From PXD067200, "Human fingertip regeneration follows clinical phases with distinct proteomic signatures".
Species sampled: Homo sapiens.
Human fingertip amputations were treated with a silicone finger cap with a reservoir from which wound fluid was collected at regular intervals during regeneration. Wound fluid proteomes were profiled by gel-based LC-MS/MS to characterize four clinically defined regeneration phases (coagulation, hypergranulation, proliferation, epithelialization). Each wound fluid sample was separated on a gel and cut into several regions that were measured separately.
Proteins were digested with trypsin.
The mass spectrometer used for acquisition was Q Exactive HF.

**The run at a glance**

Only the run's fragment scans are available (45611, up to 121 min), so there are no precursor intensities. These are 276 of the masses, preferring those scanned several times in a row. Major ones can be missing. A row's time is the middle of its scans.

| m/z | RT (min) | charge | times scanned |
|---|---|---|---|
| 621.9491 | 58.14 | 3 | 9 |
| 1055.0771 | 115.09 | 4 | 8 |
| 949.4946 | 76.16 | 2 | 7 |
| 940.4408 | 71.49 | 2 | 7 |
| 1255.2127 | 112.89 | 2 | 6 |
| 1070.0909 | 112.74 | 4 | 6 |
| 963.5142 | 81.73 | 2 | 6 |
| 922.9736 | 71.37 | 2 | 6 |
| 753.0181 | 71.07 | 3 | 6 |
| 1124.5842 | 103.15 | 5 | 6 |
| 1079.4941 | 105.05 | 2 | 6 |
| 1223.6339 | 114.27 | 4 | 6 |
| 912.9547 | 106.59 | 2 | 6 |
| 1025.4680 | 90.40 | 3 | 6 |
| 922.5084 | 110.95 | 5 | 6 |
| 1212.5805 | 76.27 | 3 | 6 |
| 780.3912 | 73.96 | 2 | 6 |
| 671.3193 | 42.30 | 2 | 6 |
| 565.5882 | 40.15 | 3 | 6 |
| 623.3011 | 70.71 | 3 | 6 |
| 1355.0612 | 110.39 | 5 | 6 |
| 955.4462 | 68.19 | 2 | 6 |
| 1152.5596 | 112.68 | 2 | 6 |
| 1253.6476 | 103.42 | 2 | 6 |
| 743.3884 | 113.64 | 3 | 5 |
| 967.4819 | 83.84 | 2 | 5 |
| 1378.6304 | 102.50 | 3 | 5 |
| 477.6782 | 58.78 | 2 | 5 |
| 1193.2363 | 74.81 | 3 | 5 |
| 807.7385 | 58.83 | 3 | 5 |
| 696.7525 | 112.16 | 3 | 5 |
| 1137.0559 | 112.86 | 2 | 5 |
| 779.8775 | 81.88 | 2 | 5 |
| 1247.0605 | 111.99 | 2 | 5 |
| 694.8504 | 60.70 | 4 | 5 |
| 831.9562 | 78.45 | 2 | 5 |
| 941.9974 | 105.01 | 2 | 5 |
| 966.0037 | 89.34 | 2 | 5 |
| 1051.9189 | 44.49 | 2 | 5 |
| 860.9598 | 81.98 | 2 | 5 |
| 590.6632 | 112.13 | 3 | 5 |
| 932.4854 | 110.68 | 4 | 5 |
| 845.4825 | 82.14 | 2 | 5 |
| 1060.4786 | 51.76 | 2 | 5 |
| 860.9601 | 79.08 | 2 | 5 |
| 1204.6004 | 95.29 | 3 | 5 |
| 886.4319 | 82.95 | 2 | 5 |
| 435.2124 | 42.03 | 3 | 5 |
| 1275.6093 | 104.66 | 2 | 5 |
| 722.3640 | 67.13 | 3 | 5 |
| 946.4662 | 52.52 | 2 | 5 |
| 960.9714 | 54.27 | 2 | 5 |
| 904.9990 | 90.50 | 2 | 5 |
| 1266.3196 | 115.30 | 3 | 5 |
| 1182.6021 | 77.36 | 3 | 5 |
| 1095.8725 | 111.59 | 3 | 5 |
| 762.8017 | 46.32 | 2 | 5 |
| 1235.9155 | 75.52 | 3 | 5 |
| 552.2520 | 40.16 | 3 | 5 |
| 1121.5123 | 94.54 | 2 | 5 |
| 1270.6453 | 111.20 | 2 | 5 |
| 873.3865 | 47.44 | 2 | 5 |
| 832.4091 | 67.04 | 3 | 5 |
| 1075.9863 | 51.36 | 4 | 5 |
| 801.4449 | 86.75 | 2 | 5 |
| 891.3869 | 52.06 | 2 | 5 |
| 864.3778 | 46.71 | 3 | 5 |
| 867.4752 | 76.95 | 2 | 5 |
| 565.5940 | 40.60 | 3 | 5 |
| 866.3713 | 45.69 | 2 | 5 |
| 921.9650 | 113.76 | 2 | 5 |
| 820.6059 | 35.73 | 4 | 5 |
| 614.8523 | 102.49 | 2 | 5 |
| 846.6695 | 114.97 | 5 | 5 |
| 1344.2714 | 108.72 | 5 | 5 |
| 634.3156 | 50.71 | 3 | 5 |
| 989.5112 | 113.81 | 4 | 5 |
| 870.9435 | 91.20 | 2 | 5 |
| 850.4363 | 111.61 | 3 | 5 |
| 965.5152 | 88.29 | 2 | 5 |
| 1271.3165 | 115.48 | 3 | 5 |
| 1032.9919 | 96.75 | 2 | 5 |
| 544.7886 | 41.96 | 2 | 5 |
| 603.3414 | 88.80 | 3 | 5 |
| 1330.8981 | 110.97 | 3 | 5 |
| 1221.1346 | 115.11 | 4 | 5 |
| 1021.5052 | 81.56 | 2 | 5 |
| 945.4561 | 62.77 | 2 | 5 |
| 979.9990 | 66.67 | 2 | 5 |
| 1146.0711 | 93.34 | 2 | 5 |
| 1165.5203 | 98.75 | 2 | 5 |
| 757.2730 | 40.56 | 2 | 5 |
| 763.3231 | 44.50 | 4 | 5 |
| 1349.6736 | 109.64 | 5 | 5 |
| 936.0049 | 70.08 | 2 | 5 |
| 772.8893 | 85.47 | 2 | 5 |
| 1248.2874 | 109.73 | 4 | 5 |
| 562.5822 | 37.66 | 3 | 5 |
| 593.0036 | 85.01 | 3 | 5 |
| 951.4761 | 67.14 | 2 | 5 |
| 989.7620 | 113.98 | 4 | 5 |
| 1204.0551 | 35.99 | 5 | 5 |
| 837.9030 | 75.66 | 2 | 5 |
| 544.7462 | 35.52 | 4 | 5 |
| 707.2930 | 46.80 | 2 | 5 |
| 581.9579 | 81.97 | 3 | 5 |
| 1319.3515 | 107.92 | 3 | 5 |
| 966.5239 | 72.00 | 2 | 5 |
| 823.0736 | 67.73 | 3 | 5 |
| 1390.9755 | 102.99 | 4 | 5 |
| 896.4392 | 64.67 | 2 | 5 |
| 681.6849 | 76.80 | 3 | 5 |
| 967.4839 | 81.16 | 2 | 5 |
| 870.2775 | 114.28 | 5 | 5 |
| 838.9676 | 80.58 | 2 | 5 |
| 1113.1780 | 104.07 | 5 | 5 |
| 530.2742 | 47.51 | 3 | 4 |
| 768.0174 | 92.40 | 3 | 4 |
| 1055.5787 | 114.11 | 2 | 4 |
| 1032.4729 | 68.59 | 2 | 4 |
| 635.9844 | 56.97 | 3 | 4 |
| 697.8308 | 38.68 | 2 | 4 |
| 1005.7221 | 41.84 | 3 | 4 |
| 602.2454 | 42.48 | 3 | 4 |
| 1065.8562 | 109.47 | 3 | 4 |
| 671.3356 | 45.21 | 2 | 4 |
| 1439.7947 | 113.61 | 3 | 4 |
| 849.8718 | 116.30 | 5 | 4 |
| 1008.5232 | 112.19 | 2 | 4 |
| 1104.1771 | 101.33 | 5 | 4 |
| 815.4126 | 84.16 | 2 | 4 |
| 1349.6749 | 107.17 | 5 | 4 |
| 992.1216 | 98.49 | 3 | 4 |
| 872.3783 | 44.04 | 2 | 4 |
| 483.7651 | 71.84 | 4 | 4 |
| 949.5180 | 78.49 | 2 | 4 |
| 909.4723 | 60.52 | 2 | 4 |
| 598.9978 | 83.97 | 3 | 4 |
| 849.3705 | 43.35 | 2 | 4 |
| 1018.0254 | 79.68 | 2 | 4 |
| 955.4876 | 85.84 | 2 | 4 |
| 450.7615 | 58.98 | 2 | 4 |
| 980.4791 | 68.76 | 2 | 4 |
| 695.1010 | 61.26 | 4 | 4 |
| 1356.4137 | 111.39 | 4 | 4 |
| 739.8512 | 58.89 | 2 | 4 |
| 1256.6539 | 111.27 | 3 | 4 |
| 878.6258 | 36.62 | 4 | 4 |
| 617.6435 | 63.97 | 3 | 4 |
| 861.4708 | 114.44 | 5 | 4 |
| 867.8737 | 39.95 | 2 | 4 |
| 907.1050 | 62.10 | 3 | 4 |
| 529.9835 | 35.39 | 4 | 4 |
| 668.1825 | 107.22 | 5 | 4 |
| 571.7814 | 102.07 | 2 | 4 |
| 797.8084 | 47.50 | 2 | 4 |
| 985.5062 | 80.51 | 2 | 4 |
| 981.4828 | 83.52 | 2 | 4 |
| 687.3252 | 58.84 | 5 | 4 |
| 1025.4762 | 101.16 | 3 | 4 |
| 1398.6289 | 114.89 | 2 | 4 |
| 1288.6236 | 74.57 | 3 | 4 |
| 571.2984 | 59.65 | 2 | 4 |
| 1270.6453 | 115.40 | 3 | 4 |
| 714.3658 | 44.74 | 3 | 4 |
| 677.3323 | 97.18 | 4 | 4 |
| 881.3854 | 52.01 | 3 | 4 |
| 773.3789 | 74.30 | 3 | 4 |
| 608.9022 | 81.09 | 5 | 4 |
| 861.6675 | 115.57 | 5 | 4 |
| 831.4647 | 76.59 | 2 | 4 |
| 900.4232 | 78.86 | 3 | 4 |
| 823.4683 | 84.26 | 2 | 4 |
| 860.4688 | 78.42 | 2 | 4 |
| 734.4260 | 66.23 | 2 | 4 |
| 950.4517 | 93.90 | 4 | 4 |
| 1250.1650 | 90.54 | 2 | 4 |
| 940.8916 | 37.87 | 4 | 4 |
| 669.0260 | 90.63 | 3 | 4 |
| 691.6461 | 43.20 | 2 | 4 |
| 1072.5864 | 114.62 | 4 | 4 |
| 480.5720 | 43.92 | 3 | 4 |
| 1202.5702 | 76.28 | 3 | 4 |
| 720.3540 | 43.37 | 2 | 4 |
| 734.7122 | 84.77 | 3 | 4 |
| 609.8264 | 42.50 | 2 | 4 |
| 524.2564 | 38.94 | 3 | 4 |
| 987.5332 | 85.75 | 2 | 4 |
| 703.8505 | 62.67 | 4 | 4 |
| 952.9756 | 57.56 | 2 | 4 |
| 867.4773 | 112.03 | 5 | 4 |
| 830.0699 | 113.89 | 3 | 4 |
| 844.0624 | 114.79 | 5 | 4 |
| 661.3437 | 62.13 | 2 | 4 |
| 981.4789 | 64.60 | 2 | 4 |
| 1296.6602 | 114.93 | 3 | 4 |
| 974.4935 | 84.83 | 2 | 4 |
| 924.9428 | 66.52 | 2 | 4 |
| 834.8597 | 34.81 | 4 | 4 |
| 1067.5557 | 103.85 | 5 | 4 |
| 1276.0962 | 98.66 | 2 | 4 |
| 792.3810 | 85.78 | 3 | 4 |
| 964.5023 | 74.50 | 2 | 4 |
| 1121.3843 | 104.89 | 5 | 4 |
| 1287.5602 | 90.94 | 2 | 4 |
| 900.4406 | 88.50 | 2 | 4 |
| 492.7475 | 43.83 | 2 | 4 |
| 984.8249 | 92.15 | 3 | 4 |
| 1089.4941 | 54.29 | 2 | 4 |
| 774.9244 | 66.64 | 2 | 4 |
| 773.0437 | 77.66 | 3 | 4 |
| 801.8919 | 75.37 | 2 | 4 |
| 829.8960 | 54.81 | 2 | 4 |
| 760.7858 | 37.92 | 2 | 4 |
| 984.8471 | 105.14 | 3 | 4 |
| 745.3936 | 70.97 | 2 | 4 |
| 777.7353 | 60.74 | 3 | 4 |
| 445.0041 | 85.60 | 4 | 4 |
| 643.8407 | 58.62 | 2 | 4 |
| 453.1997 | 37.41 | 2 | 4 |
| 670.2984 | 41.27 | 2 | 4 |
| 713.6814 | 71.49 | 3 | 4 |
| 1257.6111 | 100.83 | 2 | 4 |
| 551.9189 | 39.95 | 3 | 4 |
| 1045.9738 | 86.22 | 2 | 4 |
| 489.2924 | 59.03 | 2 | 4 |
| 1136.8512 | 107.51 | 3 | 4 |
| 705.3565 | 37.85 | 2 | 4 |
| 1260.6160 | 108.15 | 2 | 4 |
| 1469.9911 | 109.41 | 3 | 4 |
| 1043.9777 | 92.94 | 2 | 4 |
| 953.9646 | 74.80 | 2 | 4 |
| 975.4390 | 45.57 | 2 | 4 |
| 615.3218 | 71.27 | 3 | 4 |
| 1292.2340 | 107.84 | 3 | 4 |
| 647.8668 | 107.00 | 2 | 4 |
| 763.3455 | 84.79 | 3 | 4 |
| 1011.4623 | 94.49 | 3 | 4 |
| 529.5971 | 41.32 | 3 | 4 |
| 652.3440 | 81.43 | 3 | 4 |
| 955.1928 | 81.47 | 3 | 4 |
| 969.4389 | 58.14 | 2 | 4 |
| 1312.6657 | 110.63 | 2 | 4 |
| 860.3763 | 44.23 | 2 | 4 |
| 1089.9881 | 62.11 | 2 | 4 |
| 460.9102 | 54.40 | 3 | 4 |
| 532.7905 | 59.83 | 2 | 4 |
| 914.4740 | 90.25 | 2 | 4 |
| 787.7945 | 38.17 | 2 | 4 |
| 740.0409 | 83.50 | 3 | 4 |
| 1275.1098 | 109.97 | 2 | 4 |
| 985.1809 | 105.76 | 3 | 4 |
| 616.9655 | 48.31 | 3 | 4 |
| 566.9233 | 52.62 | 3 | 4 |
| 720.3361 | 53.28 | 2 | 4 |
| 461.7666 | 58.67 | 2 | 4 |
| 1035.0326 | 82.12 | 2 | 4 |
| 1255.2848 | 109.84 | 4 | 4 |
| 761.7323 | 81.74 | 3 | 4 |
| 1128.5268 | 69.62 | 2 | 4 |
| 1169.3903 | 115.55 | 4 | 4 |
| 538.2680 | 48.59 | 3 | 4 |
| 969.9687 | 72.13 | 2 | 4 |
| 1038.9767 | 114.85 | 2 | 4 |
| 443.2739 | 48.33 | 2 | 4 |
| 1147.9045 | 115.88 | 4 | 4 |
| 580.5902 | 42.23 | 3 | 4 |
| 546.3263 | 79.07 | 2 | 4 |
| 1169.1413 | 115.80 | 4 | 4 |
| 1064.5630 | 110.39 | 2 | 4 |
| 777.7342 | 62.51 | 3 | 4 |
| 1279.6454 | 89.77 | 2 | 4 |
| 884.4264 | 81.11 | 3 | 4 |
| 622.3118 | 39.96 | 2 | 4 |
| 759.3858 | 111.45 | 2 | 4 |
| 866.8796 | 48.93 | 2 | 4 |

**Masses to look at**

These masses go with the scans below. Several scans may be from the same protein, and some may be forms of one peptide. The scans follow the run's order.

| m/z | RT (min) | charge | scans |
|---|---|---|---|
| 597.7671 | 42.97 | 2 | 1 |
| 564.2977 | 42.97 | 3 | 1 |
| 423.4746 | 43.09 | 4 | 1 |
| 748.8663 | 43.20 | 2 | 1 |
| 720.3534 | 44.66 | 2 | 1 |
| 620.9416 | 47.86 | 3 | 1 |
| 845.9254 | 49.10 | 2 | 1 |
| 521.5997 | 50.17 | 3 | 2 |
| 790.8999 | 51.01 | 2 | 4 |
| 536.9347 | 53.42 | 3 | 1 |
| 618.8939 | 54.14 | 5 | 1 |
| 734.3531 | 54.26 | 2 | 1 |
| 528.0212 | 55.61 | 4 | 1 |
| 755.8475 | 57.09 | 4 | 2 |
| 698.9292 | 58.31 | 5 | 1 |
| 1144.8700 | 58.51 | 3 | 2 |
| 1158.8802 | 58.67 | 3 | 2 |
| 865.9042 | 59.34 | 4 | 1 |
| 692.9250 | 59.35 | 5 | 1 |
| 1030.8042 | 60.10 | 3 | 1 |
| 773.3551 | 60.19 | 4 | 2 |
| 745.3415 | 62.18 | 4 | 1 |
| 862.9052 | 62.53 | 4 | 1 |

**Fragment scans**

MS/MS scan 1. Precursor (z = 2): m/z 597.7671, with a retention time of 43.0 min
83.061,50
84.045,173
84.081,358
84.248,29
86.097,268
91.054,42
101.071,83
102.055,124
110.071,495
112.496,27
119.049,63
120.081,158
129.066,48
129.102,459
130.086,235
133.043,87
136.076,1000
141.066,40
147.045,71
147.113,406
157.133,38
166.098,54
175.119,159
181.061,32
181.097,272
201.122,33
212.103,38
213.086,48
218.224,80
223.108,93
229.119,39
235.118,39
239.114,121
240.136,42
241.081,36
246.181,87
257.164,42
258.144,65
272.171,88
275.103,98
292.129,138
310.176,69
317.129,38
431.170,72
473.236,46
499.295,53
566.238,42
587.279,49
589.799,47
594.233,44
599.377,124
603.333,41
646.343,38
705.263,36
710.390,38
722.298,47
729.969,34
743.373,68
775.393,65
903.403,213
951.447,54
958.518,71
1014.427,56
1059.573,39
Top candidate: YQC(cam)K(fo)NYYK [90%]
From: Haptoglobin (HP, P00738)
Matched peaks: y(1) 147.113 | y(2) 310.176 | y(3) 473.236 | y(4) 587.279 | y(5) 743.373 | y(6) 903.403 | b(2) 292.129 | b(5) 722.298 | y(1)-H2O 129.102 | y(1)-NH3 130.086 | y(7)-NH3 1014.427 | b(2)-NH3 275.103 | b(5)-NH3 705.263 | int(C(cam)K(fo)N) 431.170 | int(C(cam)K(fo)NY) 594.233 | imm(Q-NH3) 84.045 | imm(K-NH3) 84.081 | imm(Q) 101.071 | imm(C(cam)) 133.043 | imm(Y) 136.076

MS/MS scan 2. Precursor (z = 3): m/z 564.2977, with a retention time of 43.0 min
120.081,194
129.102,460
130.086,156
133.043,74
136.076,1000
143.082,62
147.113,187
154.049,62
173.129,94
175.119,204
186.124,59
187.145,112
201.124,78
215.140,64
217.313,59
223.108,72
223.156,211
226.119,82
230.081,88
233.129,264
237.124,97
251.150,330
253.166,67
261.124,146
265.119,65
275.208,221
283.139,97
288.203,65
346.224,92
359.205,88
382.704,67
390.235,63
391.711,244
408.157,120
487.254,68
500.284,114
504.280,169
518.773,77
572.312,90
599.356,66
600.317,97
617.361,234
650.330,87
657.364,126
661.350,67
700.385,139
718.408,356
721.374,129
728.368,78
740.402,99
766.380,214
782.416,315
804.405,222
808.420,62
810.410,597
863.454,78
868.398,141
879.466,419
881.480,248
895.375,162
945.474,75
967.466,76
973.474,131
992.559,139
Top candidate: LRTEGD(-h2o)GVYTLNDKK [80%]
From: Haptoglobin (HP, P00738) (or a close relative), if the peptide is right
Matched peaks: y(1) 147.113 | y(2) 275.208 | y(3) 390.235 | y(4) 504.280 | y(5) 617.361 | y(6) 718.408 | y(7) 881.480 | b(3)++ 186.124 | b(4) 500.284 | b(8) 810.410 | b(9) 973.474 | y(1)-H2O 129.102 | y(1)-NH3 130.086 | y(4)-NH3 487.254 | y(5)-H2O 599.356 | y(7)-H2O 863.454 | b(2)-NH3 253.166 | a(8) 782.416 | a(9) 945.474 | imm(Y) 136.076

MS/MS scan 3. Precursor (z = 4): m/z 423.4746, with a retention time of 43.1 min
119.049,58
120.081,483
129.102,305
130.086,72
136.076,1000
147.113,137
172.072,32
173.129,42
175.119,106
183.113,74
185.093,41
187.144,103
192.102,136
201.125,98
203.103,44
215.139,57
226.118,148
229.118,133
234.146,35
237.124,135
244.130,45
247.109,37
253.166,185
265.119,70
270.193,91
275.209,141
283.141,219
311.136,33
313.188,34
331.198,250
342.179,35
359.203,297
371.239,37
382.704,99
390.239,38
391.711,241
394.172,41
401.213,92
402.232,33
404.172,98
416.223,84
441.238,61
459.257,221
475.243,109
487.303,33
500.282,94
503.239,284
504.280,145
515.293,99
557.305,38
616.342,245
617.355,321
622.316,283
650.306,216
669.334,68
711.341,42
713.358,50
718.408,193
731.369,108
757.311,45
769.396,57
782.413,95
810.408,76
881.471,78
Top candidate: LRTEGD(-h2o)GVYTLNDKK [85%]
From: Haptoglobin (HP, P00738) (or a close relative)
Matched peaks: y(1) 147.113 | y(2) 275.209 | y(3) 390.239 | y(4) 504.280 | y(5) 617.355 | y(6) 718.408 | y(7) 881.471 | y(7)++ 441.238 | b(2) 270.193 | b(3) 371.239 | b(4) 500.282 | b(5) 557.305 | b(7) 711.341 | b(8) 810.408 | y(1)-H2O 129.102 | y(1)-NH3 130.086 | y(4)-NH3++ 244.130 | b(2)-NH3 253.166 | a(8) 782.413 | int(GD(-h2o)GV) 311.136 | imm(Y) 136.076

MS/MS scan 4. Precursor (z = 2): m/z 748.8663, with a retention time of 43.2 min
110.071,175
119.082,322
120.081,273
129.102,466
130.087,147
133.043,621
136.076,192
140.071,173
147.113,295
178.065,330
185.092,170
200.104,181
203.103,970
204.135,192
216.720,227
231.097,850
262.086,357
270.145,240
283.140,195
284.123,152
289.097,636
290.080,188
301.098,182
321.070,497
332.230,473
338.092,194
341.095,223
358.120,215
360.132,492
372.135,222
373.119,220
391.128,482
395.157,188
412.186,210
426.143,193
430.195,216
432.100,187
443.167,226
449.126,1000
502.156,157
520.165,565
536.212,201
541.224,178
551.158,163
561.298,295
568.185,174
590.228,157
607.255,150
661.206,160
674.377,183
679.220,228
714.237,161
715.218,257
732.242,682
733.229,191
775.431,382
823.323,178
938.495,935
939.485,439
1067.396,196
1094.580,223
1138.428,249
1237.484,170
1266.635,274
Top candidate: TEGDGVYTLNDK(cam)K [75%]
From: Haptoglobin (HP, P00738) (or a close relative), if the peptide is right
Matched peaks: y(1) 147.113 | y(2) 332.230 | y(4) 561.298 | y(5) 674.377 | y(6) 775.431 | y(7) 938.495 | y(9) 1094.580 | y(11) 1266.635 | b(2) 231.097 | y(1)-H2O 129.102 | y(1)-NH3 130.087 | b(6)-H2O 541.224 | a(2) 203.103 | imm(Y) 136.076

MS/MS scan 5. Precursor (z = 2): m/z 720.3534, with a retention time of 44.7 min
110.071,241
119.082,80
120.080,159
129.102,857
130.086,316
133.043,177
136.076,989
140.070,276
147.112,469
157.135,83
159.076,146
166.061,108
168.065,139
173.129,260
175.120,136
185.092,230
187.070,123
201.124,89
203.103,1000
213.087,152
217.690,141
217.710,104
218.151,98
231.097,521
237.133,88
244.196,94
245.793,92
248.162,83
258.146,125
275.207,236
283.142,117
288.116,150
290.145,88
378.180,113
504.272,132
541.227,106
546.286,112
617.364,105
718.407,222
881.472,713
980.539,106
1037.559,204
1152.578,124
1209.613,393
Against scan 3, the neutral mass is about 251.18 Da lighter. The peaks in common include scan 3's y(1), y(2), y(4), y(5), y(6) and y(7).
Top candidate: TEGDGVYTLNDKK [99%]
From: Haptoglobin (HP, P00738) (or a close relative)
Matched peaks: y(1) 147.112 | y(2) 275.207 | y(4) 504.272 | y(5) 617.364 | y(6) 718.407 | y(7) 881.472 | y(8) 980.539 | y(9) 1037.559 | y(10) 1152.578 | y(11) 1209.613 | b(2) 231.097 | b(3) 288.116 | y(1)-H2O 129.102 | y(1)-NH3 130.086 | b(2)-H2O 213.087 | b(6)-H2O 541.227 | a(2) 203.103 | int(EG-CO) 159.076 | int(EG) 187.070 | imm(Y) 136.076

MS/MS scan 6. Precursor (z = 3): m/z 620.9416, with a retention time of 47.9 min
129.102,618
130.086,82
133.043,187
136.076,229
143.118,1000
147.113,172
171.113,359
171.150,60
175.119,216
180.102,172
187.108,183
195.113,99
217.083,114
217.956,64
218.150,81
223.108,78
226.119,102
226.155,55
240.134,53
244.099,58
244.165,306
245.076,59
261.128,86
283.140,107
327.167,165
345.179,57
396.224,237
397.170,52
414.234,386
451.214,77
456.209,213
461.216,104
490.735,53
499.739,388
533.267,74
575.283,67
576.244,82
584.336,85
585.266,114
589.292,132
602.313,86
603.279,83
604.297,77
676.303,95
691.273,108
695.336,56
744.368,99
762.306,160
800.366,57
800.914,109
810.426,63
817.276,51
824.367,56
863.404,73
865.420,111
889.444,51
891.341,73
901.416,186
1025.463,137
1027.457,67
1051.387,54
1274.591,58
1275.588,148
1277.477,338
Top candidate: AVGDKLPEC(cam)EADDGC(cam)PK [99%]
From: Haptoglobin (HP, P00738)
Matched peaks: y(1) 147.113 | y(2) 244.165 | y(4) 461.216 | y(5) 576.244 | y(6) 691.273 | y(7) 762.306 | y(8) 891.341 | y(9) 1051.387 | y(11) 1277.477 | b(2) 171.113 | b(6) 584.336 | b(8) 810.426 | y(1)-H2O 129.102 | y(1)-NH3 130.086 | y(2)-H2O 226.155 | a(2) 143.118 | int(GDKL) 414.234 | imm(C(cam)) 133.043

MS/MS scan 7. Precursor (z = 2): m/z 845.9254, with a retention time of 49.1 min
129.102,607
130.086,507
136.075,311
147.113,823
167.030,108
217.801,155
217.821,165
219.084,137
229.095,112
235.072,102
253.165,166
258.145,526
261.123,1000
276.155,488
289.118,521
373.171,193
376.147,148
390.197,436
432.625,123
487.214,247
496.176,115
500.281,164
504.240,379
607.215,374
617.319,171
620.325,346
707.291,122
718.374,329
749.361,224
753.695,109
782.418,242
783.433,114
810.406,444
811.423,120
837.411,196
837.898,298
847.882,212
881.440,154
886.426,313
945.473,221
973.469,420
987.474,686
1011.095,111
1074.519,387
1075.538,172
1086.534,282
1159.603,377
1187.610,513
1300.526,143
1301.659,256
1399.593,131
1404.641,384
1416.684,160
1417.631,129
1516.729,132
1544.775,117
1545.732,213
Top candidate: LRTEGD(-h2o)GVYTLNNEK [80%]
From: Haptoglobin (HP, P00738), if the peptide is right
Matched peaks: y(1) 147.113 | y(2) 276.155 | y(3) 390.197 | y(4) 504.240 | y(5) 617.319 | y(6) 718.374 | y(7) 881.440 | b(4) 500.281 | b(8) 810.406 | b(9) 973.469 | b(10) 1074.519 | b(11) 1187.610 | b(12) 1301.659 | y(1)-H2O 129.102 | y(1)-NH3 130.086 | y(2)-H2O 258.145 | y(3)-NH3 373.171 | y(4)-NH3 487.214 | y(13)-NH3 1404.641 | b(2)-NH3 253.165 | a(8) 782.418 | a(9) 945.473 | a(11) 1159.603 | precursor-NH3++ 837.411 | int(NN) 229.095 | imm(Y) 136.075

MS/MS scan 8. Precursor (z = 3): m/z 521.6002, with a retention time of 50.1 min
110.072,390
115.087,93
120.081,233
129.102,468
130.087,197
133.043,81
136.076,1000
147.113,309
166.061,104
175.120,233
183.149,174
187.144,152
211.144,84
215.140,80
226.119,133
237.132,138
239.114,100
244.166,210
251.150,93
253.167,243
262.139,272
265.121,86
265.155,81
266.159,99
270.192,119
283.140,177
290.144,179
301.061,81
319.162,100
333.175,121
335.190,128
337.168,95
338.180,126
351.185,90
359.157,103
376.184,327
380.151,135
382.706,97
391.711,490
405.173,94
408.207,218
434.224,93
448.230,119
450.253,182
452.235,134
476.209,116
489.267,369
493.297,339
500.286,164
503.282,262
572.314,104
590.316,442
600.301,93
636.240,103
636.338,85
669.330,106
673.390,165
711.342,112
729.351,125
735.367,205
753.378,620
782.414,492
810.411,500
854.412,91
Relative to scan 3, the neutral mass is about 128.09 Da lighter. Recurring here: that scan's b(2), b(4), b(7), b(8) and y(1). Moved by the same mass: that scan's y(4) to 376.184 (y(3) here), y(5) to 489.267 (y(4) here), y(6) to 590.316 (y(5) here), y(7) to 753.378 (y(6) here).
Top candidate: LRTEGD(-h2o)GVYTLNDK [75%]
From: Haptoglobin (HP, P00738) (or a close relative), if the peptide is right
Matched peaks: y(1) 147.113 | y(2) 262.139 | y(3) 376.184 | y(4) 489.267 | y(5) 590.316 | y(6) 753.378 | b(2) 270.192 | b(4) 500.286 | b(7) 711.342 | b(8) 810.411 | y(1)-H2O 129.102 | y(1)-NH3 130.087 | y(3)-NH3 359.157 | y(6)-H2O 735.367 | b(2)-NH3 253.167 | a(8) 782.414 | imm(Y) 136.076

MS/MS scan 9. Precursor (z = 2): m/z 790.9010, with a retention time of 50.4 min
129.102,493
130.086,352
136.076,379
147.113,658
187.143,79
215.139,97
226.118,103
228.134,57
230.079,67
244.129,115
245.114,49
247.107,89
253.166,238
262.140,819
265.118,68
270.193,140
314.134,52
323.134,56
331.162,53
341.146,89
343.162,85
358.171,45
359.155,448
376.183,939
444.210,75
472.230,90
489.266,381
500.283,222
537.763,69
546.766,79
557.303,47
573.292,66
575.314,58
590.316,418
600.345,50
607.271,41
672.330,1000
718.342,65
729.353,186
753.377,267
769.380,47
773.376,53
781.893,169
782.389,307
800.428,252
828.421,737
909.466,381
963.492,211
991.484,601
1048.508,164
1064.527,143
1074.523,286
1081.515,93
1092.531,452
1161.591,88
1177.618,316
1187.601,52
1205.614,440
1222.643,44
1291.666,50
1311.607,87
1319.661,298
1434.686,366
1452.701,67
Against scan 3, this peptide measures about 110.08 Da lighter. Shared peaks include scan 3's b(2), b(4), b(5) and y(1).
Top candidate: LRTEGDGVYTLNDK [99%]
From: Haptoglobin (HP, P00738) (or a close relative)
Matched peaks: y(1) 147.113 | y(2) 262.140 | y(3) 376.183 | y(4) 489.266 | y(5) 590.316 | y(6) 753.377 | y(8) 909.466 | y(10) 1081.515 | y(12) 1311.607 | b(2) 270.193 | b(4) 500.283 | b(5) 557.303 | b(6) 672.330 | b(7) 729.353 | b(8) 828.421 | b(9) 991.484 | b(10) 1092.531 | b(10)++ 546.766 | b(11) 1205.614 | b(12) 1319.661 | b(13) 1434.686 | y(1)-H2O 129.102 | y(1)-NH3 130.086 | y(2)-H2O 244.129 | y(2)-NH3 245.114 | y(3)-H2O 358.171 | y(3)-NH3 359.155 | y(5)-NH3 573.292 | b(2)-NH3 253.166 | b(10)-H2O 1074.523 | b(10)-H2O++ 537.763 | b(11)-H2O 1187.601 | a(8) 800.428 | a(9) 963.492 | a(11) 1177.618 | a(12) 1291.666 | precursor-H2O++ 781.893 | precursor-NH3++ 782.389 | int(TL-CO) 187.143 | int(TL) 215.139 | int(LN) 228.134 | int(ND) 230.079 | int(YT-H2O) 247.107 | int(YT) 265.118 | int(LND) 343.162 | int(TLND) 444.210 | imm(Y) 136.076

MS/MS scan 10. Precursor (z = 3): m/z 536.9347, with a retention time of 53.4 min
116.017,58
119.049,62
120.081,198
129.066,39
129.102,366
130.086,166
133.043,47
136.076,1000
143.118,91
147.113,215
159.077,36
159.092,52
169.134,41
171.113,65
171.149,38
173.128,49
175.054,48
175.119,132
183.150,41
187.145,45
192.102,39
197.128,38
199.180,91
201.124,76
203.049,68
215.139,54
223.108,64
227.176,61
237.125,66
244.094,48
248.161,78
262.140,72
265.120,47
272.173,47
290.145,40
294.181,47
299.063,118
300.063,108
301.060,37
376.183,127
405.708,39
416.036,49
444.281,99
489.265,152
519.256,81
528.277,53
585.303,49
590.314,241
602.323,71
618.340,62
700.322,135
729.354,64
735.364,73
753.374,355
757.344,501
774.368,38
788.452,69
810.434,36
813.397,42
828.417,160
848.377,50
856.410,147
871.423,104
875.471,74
Top candidate: (fo)-LRTEGDGVYTLNDK [40%] or LRT(fo)EGDGVYTLNDK [40%]
These differ only in where the modification sits.
From: Haptoglobin (HP, P00738) (or a close relative)
Matched peaks for the leading candidate: y(1) 147.113 | y(2) 262.140 | y(3) 376.183 | y(4) 489.265 | y(5) 590.314 | y(6) 753.374 | b(4) 528.277 | b(5) 585.303 | b(6) 700.322 | b(7) 757.344 | b(8) 856.410 | y(1)-H2O 129.102 | y(1)-NH3 130.086 | y(6)-H2O 735.364 | a(7) 729.354 | a(8) 828.417 | int(TL-CO) 187.145 | int(TL-H2O) 197.128 | int(TL) 215.139 | int(YT-CO) 237.125 | int(YT) 265.120 | imm(Y) 136.076

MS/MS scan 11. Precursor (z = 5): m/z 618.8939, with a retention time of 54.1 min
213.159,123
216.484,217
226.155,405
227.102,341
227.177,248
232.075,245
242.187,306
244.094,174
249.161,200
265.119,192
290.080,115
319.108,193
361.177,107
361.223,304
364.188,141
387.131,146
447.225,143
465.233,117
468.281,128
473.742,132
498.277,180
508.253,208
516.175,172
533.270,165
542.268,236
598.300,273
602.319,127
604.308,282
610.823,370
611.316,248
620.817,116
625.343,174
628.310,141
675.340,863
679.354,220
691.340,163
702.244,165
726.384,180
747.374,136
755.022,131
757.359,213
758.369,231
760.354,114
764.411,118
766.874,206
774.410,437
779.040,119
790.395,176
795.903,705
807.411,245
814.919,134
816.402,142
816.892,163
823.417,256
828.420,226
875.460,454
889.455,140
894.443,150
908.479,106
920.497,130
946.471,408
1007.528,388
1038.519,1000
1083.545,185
Top candidate: KLPEC(cam)EADDGC(cam)PKPPEIAHGYVEHSVR [99%]
From: Haptoglobin (HP, P00738)
Matched peaks: y(3) 361.223 | y(4) 498.277 | y(6) 726.384 | y(7) 889.455 | y(8) 946.471 | y(8)++ 473.742 | y(9) 1083.545 | y(9)++ 542.268 | y(13)++ 747.374 | y(14)++ 795.903 | y(16)++ 908.479 | y(20)+++ 755.022 | b(2) 242.187 | b(4) 468.281 | b(5) 628.310 | b(6) 757.359 | y(8)-NH3++ 465.233 | y(9)-H2O++ 533.270 | int(PEC(cam)) 387.131 | int(PEC(cam)E) 516.175 | int(PEC(cam)EAD) 702.244

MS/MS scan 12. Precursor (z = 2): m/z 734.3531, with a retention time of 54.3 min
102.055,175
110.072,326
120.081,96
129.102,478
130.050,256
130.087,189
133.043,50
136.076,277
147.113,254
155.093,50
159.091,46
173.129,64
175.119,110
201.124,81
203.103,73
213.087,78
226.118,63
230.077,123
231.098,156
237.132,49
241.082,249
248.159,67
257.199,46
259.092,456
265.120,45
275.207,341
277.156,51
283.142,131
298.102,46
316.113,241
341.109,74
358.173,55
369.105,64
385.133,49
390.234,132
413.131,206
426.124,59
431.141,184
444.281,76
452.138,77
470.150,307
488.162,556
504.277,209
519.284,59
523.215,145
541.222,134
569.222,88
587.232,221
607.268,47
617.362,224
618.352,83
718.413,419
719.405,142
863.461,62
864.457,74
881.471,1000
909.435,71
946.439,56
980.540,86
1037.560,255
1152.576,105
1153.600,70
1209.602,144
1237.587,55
Against scan 5, the neutral mass is about 28.00 Da heavier. Shared peaks include scan 5's y(2), y(4), y(5), y(6), y(7), y(8), y(9) and y(11). Shifted by that mass: that scan's b(2) to 259.092, b(3) to 316.113.
Top candidate: (fo)-TEGDGVYTLNDKK [65%] or T(fo)EGDGVYTLNDKK [25%]
These differ only in where the modification sits.
From: Haptoglobin (HP, P00738) (or a close relative)
Matched peaks for the leading candidate: y(1) 147.113 | y(2) 275.207 | y(3) 390.234 | y(4) 504.277 | y(5) 617.362 | y(6) 718.413 | y(7) 881.471 | y(8) 980.540 | y(9) 1037.560 | y(9)++ 519.284 | y(11) 1209.602 | b(1) 130.050 | b(2) 259.092 | b(3) 316.113 | b(4) 431.141 | b(5) 488.162 | b(6) 587.232 | y(1)-H2O 129.102 | y(1)-NH3 130.087 | y(2)-H2O 257.199 | y(7)-H2O 863.461 | b(2)-H2O 241.082 | b(3)-H2O 298.102 | b(4)-H2O 413.131 | b(5)-H2O 470.150 | b(6)-H2O 569.222 | a(1) 102.055 | a(2) 231.098 | int(ND) 230.077 | int(YT) 265.120 | int(NDK) 358.173 | imm(Y) 136.076

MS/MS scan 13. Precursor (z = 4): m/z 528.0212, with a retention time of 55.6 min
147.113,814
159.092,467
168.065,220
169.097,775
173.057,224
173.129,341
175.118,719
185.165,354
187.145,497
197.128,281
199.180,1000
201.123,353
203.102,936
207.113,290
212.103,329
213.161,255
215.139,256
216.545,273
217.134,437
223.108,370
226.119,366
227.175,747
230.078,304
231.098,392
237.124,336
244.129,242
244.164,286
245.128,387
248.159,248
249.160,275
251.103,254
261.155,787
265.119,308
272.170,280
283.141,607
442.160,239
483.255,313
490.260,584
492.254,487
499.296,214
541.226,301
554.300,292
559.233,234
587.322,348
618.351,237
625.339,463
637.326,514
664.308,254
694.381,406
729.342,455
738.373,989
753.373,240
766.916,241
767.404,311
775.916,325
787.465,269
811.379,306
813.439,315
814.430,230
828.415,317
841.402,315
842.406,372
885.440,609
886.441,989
Top candidate: TEGDGVYTLNDKKQWINK [90%]
From: Haptoglobin (HP, P00738) (or a close relative)
Matched peaks: y(1) 147.113 | y(2) 261.155 | y(9)++ 587.322 | y(11)++ 694.381 | y(12)++ 775.916 | b(2) 231.098 | b(6) 559.233 | y(2)-NH3 244.129 | y(12)-H2O++ 766.916 | y(12)-NH3++ 767.404 | b(5)-H2O 442.160 | b(6)-H2O 541.226 | a(2) 203.102 | int(GDG) 230.078 | imm(W) 159.092

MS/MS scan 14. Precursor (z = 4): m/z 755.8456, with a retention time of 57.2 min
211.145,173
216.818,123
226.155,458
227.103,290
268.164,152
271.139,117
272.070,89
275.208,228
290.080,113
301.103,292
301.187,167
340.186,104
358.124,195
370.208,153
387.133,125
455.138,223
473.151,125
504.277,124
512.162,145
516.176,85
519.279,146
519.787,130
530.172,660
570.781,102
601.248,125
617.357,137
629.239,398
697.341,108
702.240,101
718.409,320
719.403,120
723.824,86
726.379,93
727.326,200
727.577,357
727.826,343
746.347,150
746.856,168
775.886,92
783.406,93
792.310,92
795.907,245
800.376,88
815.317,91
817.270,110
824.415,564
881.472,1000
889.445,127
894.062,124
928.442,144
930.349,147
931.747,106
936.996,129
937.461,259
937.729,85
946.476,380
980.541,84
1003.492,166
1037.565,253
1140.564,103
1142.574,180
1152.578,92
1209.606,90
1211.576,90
Top candidate: LPEC(cam)EADDGC(cam)PK(cm)PPEIAHGYVEHSVR [35%]
From: Haptoglobin (HP, P00738), if the peptide is right
Matched peaks: y(6) 726.379 | y(7) 889.445 | y(8) 946.476 | y(14)++ 795.907 | b(2) 211.145 | b(3) 340.186 | b(7) 815.317 | b(8) 930.349

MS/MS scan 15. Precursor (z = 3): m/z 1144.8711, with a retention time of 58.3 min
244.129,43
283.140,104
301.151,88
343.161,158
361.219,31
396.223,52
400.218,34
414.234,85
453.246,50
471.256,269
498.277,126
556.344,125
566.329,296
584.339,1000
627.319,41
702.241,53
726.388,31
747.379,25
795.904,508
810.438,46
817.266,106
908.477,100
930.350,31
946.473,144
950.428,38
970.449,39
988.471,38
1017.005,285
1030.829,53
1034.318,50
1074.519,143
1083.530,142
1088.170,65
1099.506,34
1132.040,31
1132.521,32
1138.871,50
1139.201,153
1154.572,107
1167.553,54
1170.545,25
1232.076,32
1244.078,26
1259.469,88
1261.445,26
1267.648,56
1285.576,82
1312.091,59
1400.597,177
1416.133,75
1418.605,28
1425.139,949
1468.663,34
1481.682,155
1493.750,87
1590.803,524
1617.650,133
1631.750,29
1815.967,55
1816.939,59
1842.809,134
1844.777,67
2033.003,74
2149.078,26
Against scan 11, the neutral mass is about 342.16 Da heavier. Recurring here: scan 11's y(3), y(4), y(6), y(8), y(9), y(13)++, y(14)++ and y(16)++. Moved by the same mass: scan 11's b(2) to 584.339 (b(6) here), b(4) to 810.438 (b(8) here), b(6) to 1099.506 (b(10) here).
Top candidate: AVGDKLPEC(cam)EADDGC(cam)PKPPEIAHGYVEHSVR [99%]
From: Haptoglobin (HP, P00738)
Matched peaks: y(3) 361.219 | y(4) 498.277 | y(5) 627.319 | y(6) 726.388 | y(8) 946.473 | y(9) 1083.530 | y(10) 1154.572 | y(11) 1267.648 | y(13) 1493.750 | y(13)++ 747.379 | y(14) 1590.803 | y(14)++ 795.904 | y(16) 1815.967 | y(16)++ 908.477 | y(18) 2033.003 | y(18)++ 1017.005 | y(19)++ 1074.519 | y(20)++ 1132.040 | y(21)++ 1167.553 | y(22)++ 1232.076 | y(23)++ 1312.091 | y(25)++ 1425.139 | y(26)++ 1481.682 | y(29)++ 1631.750 | y(29)+++ 1088.170 | b(4) 343.161 | b(5) 471.256 | b(6) 584.339 | b(8) 810.438 | b(10) 1099.506 | b(11) 1170.545 | b(12) 1285.576 | b(13) 1400.597 | b(15) 1617.650 | b(17) 1842.809 | b(23)++ 1244.078 | y(25)-H2O++ 1416.133 | b(5)-H2O 453.246 | b(6)-H2O 566.329 | a(6) 556.344 | precursor-H2O+++ 1138.871 | precursor-NH3+++ 1139.201 | int(DK) 244.129 | int(GDK) 301.151 | int(VGDK) 400.218 | int(GDKL) 414.234 | int(PEC(cam)EAD) 702.241

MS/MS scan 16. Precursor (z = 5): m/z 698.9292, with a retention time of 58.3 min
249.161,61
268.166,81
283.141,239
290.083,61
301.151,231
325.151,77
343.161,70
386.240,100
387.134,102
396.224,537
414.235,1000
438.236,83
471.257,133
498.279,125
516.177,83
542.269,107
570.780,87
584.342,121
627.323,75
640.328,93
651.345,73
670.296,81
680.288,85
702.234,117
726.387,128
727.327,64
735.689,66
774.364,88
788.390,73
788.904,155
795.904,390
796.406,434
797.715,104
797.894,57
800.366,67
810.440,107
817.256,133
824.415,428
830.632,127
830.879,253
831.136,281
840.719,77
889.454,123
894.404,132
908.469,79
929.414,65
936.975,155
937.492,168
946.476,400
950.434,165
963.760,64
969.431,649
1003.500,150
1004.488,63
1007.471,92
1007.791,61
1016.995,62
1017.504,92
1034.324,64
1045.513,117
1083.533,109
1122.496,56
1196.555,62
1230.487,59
Against scan 15, this peptide measures about 58.02 Da heavier. The peaks in common include that scan's b(6), b(8), y(4), y(5), y(6), y(8), y(9) and y(14)++. Moved by the same mass, divided by the ion's charge: that scan's y(16)++ to 937.492, y(21)++ to 1196.555.
Top candidate: AVGDKLPEC(cam)EADDGC(cam)PK(cm)PPEIAHGYVEHSVR [70%]
From: Haptoglobin (HP, P00738), if the peptide is right
Matched peaks: y(4) 498.279 | y(5) 627.323 | y(6) 726.387 | y(7) 889.454 | y(8) 946.476 | y(9) 1083.533 | y(9)++ 542.269 | y(14)++ 795.904 | y(16)++ 937.492 | y(17)++ 1017.504 | y(20)+++ 774.364 | y(21)++ 1196.555 | y(23)+++ 894.404 | y(26)+++ 1007.471 | b(4) 343.161 | b(5) 471.257 | b(6) 584.342 | b(8) 810.440 | b(4)-H2O 325.151 | int(GDK) 301.151 | int(PEC(cam)) 387.134 | int(GDKL) 414.235 | int(PEC(cam)E) 516.177 | y(14)++ isotope 796.406

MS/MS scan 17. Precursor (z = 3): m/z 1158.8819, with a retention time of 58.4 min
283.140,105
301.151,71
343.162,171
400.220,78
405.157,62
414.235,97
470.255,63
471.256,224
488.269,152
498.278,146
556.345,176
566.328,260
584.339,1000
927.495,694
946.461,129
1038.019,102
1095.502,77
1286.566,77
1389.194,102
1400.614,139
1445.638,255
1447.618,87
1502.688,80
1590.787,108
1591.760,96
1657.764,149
Top candidate: AVGDKLPEC(cam)EADDGC(cam)PK(ac)PPEIAHGYVEHSVR [35%]
From: Haptoglobin (HP, P00738), if the peptide is right
Matched peaks: y(4) 498.278 | y(8) 946.461 | y(14) 1590.787 | y(18)++ 1038.019 | y(19)++ 1095.502 | y(26)++ 1502.688 | b(4) 343.162 | b(5) 471.256 | b(6) 584.339 | b(13) 1400.614 | b(6)-H2O 566.328 | a(6) 556.345 | int(GDK) 301.151 | int(VGDK) 400.220 | int(GDKL) 414.235

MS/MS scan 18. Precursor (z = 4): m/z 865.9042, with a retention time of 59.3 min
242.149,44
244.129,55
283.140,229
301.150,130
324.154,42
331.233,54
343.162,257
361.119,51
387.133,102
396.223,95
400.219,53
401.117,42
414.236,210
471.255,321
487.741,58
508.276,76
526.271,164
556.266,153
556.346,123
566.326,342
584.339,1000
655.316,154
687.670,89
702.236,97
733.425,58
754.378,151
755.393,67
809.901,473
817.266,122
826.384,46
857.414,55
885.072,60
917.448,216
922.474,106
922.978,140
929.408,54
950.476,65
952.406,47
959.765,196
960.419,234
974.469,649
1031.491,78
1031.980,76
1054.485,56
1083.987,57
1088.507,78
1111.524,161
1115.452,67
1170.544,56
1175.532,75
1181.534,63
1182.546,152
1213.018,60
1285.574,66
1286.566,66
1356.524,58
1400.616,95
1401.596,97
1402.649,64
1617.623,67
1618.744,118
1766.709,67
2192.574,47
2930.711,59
Against scan 15, this peptide measures about 28.00 Da heavier. The peaks in common include scan 15's b(4), b(5), b(6), b(11), b(12), b(13) and b(15). Moved by the same mass: scan 15's y(4) to 526.271, y(5) to 655.316, y(6) to 754.378, y(8) to 974.469, y(9) to 1111.524.
Top candidate: AVGDKLPEC(cam)EADDGC(cam)PKPPEIAHGYVEHS(fo)VR [85%]
From: Haptoglobin (HP, P00738)
Matched peaks: y(4) 526.271 | y(5) 655.316 | y(6) 754.378 | y(7) 917.448 | y(8) 974.469 | y(8)++ 487.741 | y(9) 1111.524 | y(9)++ 556.266 | y(10) 1182.546 | y(14)++ 809.901 | y(16)++ 922.474 | y(18)+++ 687.670 | y(19)++ 1088.507 | y(21)++ 1181.534 | y(25)+++ 959.765 | b(4) 343.162 | b(5) 471.255 | b(6) 584.339 | b(11) 1170.544 | b(12) 1285.574 | b(13) 1400.616 | b(15) 1617.623 | b(22)++ 1175.532 | b(6)-H2O 566.326 | a(6) 556.346 | int(DK) 244.129 | int(GDK) 301.150 | int(PPE) 324.154 | int(C(cam)EA) 361.119 | int(PEC(cam)) 387.133 | int(VGDK) 400.219 | int(GDKL) 414.236 | int(PPEIA) 508.276 | int(PEC(cam)EAD) 702.236 | y(16)++ isotope 922.978 | b(12) isotope 1286.566

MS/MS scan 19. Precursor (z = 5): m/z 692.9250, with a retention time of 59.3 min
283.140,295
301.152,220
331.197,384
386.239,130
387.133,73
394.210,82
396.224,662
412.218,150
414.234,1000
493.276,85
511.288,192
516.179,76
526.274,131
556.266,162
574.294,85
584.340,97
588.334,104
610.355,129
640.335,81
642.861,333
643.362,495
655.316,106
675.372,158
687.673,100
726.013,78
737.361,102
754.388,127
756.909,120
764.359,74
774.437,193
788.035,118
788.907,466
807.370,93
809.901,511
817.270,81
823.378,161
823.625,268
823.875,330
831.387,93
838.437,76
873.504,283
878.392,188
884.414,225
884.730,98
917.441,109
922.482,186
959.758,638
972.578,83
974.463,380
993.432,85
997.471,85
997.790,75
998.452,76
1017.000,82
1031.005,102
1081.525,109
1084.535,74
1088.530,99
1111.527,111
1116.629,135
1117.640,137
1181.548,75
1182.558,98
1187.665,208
Same neutral mass as scan 18, at another charge and at about the same time. Recurring here: that scan's y(9)++, y(10), y(14)++, y(16)++, y(18)+++, y(19)++, y(21)++ and y(25)+++.
Top candidate: AVGDKLPEC(cam)EADDGC(cam)PKPPEIAHGYVEHS(fo)VR [85%]
From: Haptoglobin (HP, P00738)
Matched peaks: y(4) 526.274 | y(5) 655.316 | y(6) 754.388 | y(7) 917.441 | y(8) 974.463 | y(9) 1111.527 | y(9)++ 556.266 | y(10) 1182.558 | y(14)++ 809.901 | y(16)++ 922.482 | y(18)++ 1031.005 | y(18)+++ 687.673 | y(19)++ 1088.530 | y(19)+++ 726.013 | y(20)+++ 764.359 | y(21)++ 1181.548 | y(21)+++ 788.035 | y(25)+++ 959.758 | b(6) 584.340 | y(6)-NH3 737.361 | int(GDK) 301.152 | int(PEC(cam)) 387.133 | int(GDKL) 414.234 | int(PEC(cam)E) 516.179

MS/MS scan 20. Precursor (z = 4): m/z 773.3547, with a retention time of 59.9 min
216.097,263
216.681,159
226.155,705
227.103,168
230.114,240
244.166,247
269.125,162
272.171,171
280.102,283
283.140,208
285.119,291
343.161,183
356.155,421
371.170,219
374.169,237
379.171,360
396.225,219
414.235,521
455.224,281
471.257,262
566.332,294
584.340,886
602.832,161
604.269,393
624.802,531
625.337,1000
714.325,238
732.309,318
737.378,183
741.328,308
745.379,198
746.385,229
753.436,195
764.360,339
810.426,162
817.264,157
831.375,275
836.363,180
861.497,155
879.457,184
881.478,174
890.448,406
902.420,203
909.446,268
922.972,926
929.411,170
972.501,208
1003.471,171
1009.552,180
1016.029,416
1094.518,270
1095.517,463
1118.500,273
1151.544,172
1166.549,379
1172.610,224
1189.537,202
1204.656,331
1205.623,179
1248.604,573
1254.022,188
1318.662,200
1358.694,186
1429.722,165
Relative to scan 15, the neutral mass is about 342.20 Da lighter. The peaks in common include scan 15's b(4), b(5), b(6) and b(8). Shifted by that mass: scan 15's y(5) to 285.119 (y(2) here), y(8) to 604.269 (y(5) here), y(9) to 741.328 (y(6) here), y(13) to 1151.544 (y(10) here), y(14) to 1248.604 (y(11) here).
Top candidate: AVGDKLPEC(cam)EADDGC(cam)PKPPEIAHGYVEH [90%]
From: Haptoglobin (HP, P00738)
Matched peaks: y(2) 285.119 | y(5) 604.269 | y(6) 741.328 | y(6)++ 371.170 | y(10) 1151.544 | y(11) 1248.604 | y(11)++ 624.802 | y(13)++ 737.378 | y(22)++ 1254.022 | y(22)+++ 836.363 | b(4) 343.161 | b(5) 471.257 | b(6) 584.340 | b(8) 810.426 | y(12)-H2O 1358.694 | b(6)-H2O 566.332 | b(22)-H2O++ 1166.549 | int(GDKL) 414.235

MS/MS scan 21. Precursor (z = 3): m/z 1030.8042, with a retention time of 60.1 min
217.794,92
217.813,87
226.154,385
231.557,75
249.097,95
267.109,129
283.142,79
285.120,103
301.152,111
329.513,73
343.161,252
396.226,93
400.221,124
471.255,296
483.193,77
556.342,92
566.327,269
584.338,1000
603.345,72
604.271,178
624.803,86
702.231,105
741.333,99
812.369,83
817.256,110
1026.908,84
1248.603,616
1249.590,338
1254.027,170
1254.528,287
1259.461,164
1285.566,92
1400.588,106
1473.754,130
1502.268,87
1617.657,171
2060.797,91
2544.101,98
Same neutral mass as scan 20, at another charge and at about the same time. Recurring here: that scan's b(5), b(6), y(2), y(5), y(6), y(11), y(11)++ and y(22)++.
Top candidate: AVGDKLPEC(cam)EADDGC(cam)PKPPEIAHGYVEH [90%]
From: Haptoglobin (HP, P00738)
Matched peaks: y(2) 285.120 | y(5) 604.271 | y(6) 741.333 | y(7) 812.369 | y(11) 1248.603 | y(11)++ 624.803 | y(13) 1473.754 | y(22)++ 1254.027 | b(4) 343.161 | b(5) 471.255 | b(6) 584.338 | b(12) 1285.566 | b(13) 1400.588 | b(15) 1617.657 | y(2)-H2O 267.109 | b(6)-H2O 566.327 | a(6) 556.342 | int(PK) 226.154 | int(GDK) 301.152 | int(VGDK) 400.221 | y(22)++ isotope 1254.528

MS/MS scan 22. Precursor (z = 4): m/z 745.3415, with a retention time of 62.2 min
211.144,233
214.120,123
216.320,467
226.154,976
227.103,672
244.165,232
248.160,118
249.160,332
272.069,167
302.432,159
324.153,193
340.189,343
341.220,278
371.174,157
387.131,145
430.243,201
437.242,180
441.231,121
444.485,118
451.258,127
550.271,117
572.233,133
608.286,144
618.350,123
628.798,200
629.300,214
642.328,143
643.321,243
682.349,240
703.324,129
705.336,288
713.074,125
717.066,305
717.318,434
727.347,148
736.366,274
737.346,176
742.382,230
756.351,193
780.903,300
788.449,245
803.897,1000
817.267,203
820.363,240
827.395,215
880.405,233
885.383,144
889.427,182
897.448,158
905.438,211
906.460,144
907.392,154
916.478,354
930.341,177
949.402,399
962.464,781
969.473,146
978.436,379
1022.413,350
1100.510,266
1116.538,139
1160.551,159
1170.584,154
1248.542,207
Top candidate: LPEC(cam)EADDGC(cam)PKPPEIAHGYVEH(ox)SVR [35%]
From: Haptoglobin (HP, P00738), if the peptide is right
Matched peaks: y(5) 643.321 | y(6) 742.382 | y(7) 905.438 | y(8) 962.464 | y(9)++ 550.271 | y(10) 1170.584 | y(11)++ 642.328 | y(14)++ 803.897 | y(16)++ 916.478 | y(23)+++ 880.405 | y(25)++++ 717.066 | b(2) 211.144 | b(3) 340.189 | b(8) 930.341 | int(PPE) 324.153 | int(PEC(cam)) 387.131 | int(PPEI) 437.242 | y(25)++++ isotope 717.318

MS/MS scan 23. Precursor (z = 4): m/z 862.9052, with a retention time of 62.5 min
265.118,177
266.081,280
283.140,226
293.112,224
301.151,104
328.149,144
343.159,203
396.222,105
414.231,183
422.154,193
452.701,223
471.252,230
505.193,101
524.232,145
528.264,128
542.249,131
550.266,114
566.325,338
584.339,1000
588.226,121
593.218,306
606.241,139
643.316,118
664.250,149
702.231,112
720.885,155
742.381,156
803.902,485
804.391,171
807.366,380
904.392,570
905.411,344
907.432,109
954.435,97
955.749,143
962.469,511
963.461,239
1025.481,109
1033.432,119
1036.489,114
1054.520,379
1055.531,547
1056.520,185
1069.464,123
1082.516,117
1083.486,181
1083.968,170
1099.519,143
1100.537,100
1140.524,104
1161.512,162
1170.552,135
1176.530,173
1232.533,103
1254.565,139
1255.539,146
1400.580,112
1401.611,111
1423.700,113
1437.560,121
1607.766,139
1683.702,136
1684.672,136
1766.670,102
Top candidate: AVGDKLPEC(cam)EADDGC(cam)PKPPEIAHGYVEH(ox)SVR [35%]
From: Haptoglobin (HP, P00738), if the peptide is right
Matched peaks: y(5) 643.316 | y(6) 742.381 | y(8) 962.469 | y(14)++ 803.902 | y(19)++ 1082.516 | y(25)+++ 955.749 | b(4) 343.159 | b(5) 471.252 | b(6) 584.339 | b(10) 1099.519 | b(10)++ 550.266 | b(11) 1170.552 | b(13) 1400.580 | b(20)++ 1083.486 | b(6)-H2O 566.325 | int(GDK) 301.151

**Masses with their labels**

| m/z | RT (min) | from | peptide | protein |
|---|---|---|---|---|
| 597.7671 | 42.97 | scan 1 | YQC(cam)K(fo)NYYK | HP |
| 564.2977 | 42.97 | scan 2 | LRTEGD(-h2o)GVYTLNDKK (uncertain) | HP (or a close relative), if the peptide is right |
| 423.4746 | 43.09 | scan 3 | LRTEGD(-h2o)GVYTLNDKK | HP (or a close relative) |
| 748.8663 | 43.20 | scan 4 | TEGDGVYTLNDK(cam)K (uncertain) | HP (or a close relative), if the peptide is right |
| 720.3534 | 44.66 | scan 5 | TEGDGVYTLNDKK | HP (or a close relative) |
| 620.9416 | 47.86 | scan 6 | AVGDKLPEC(cam)EADDGC(cam)PK | HP |
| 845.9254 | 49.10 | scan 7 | LRTEGD(-h2o)GVYTLNNEK (uncertain) | HP, if the peptide is right |
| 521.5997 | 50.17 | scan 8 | LRTEGD(-h2o)GVYTLNDK (uncertain) | HP (or a close relative), if the peptide is right |
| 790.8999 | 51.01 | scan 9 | LRTEGDGVYTLNDK | HP (or a close relative) |
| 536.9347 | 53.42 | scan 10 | (fo)-LRTEGDGVYTLNDK (site uncertain) | HP (or a close relative) |
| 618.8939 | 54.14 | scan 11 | KLPEC(cam)EADDGC(cam)PKPPEIAHGYVEHSVR | HP |
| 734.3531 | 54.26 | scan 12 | (fo)-TEGDGVYTLNDKK (site uncertain) | HP (or a close relative) |
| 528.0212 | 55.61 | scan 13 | TEGDGVYTLNDKKQWINK | HP (or a close relative) |
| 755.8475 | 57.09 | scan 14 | LPEC(cam)EADDGC(cam)PK(cm)PPEIAHGYVEHSVR (only a guess) | HP, if the peptide is right |
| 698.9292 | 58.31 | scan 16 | AVGDKLPEC(cam)EADDGC(cam)PK(cm)PPEIAHGYVEHSVR (uncertain) | HP, if the peptide is right |
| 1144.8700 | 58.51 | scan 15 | AVGDKLPEC(cam)EADDGC(cam)PKPPEIAHGYVEHSVR | HP |
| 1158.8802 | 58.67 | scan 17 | AVGDKLPEC(cam)EADDGC(cam)PK(ac)PPEIAHGYVEHSVR (only a guess) | HP, if the peptide is right |
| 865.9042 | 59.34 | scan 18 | AVGDKLPEC(cam)EADDGC(cam)PKPPEIAHGYVEHS(fo)VR | HP |
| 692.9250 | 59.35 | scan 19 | AVGDKLPEC(cam)EADDGC(cam)PKPPEIAHGYVEHS(fo)VR | HP |
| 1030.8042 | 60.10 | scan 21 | AVGDKLPEC(cam)EADDGC(cam)PKPPEIAHGYVEH | HP |
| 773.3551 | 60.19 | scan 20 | AVGDKLPEC(cam)EADDGC(cam)PKPPEIAHGYVEH | HP |
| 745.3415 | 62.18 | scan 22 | LPEC(cam)EADDGC(cam)PKPPEIAHGYVEH(ox)SVR (only a guess) | HP, if the peptide is right |
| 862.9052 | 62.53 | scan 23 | AVGDKLPEC(cam)EADDGC(cam)PKPPEIAHGYVEH(ox)SVR (only a guess) | HP, if the peptide is right |

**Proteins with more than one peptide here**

- Scans 1, 3, 5, 6, 9, 10, 11, 12, 13, 15, 18, 19, 20 and 21: 9 peptides of Haptoglobin (HP, P00738). These scans cover residues 50-108 of its 406 residues. 4 of the peptides could also come from a close relative. Scans 2, 4, 7, 8, 14, 16, 17, 22 and 23 may belong here too.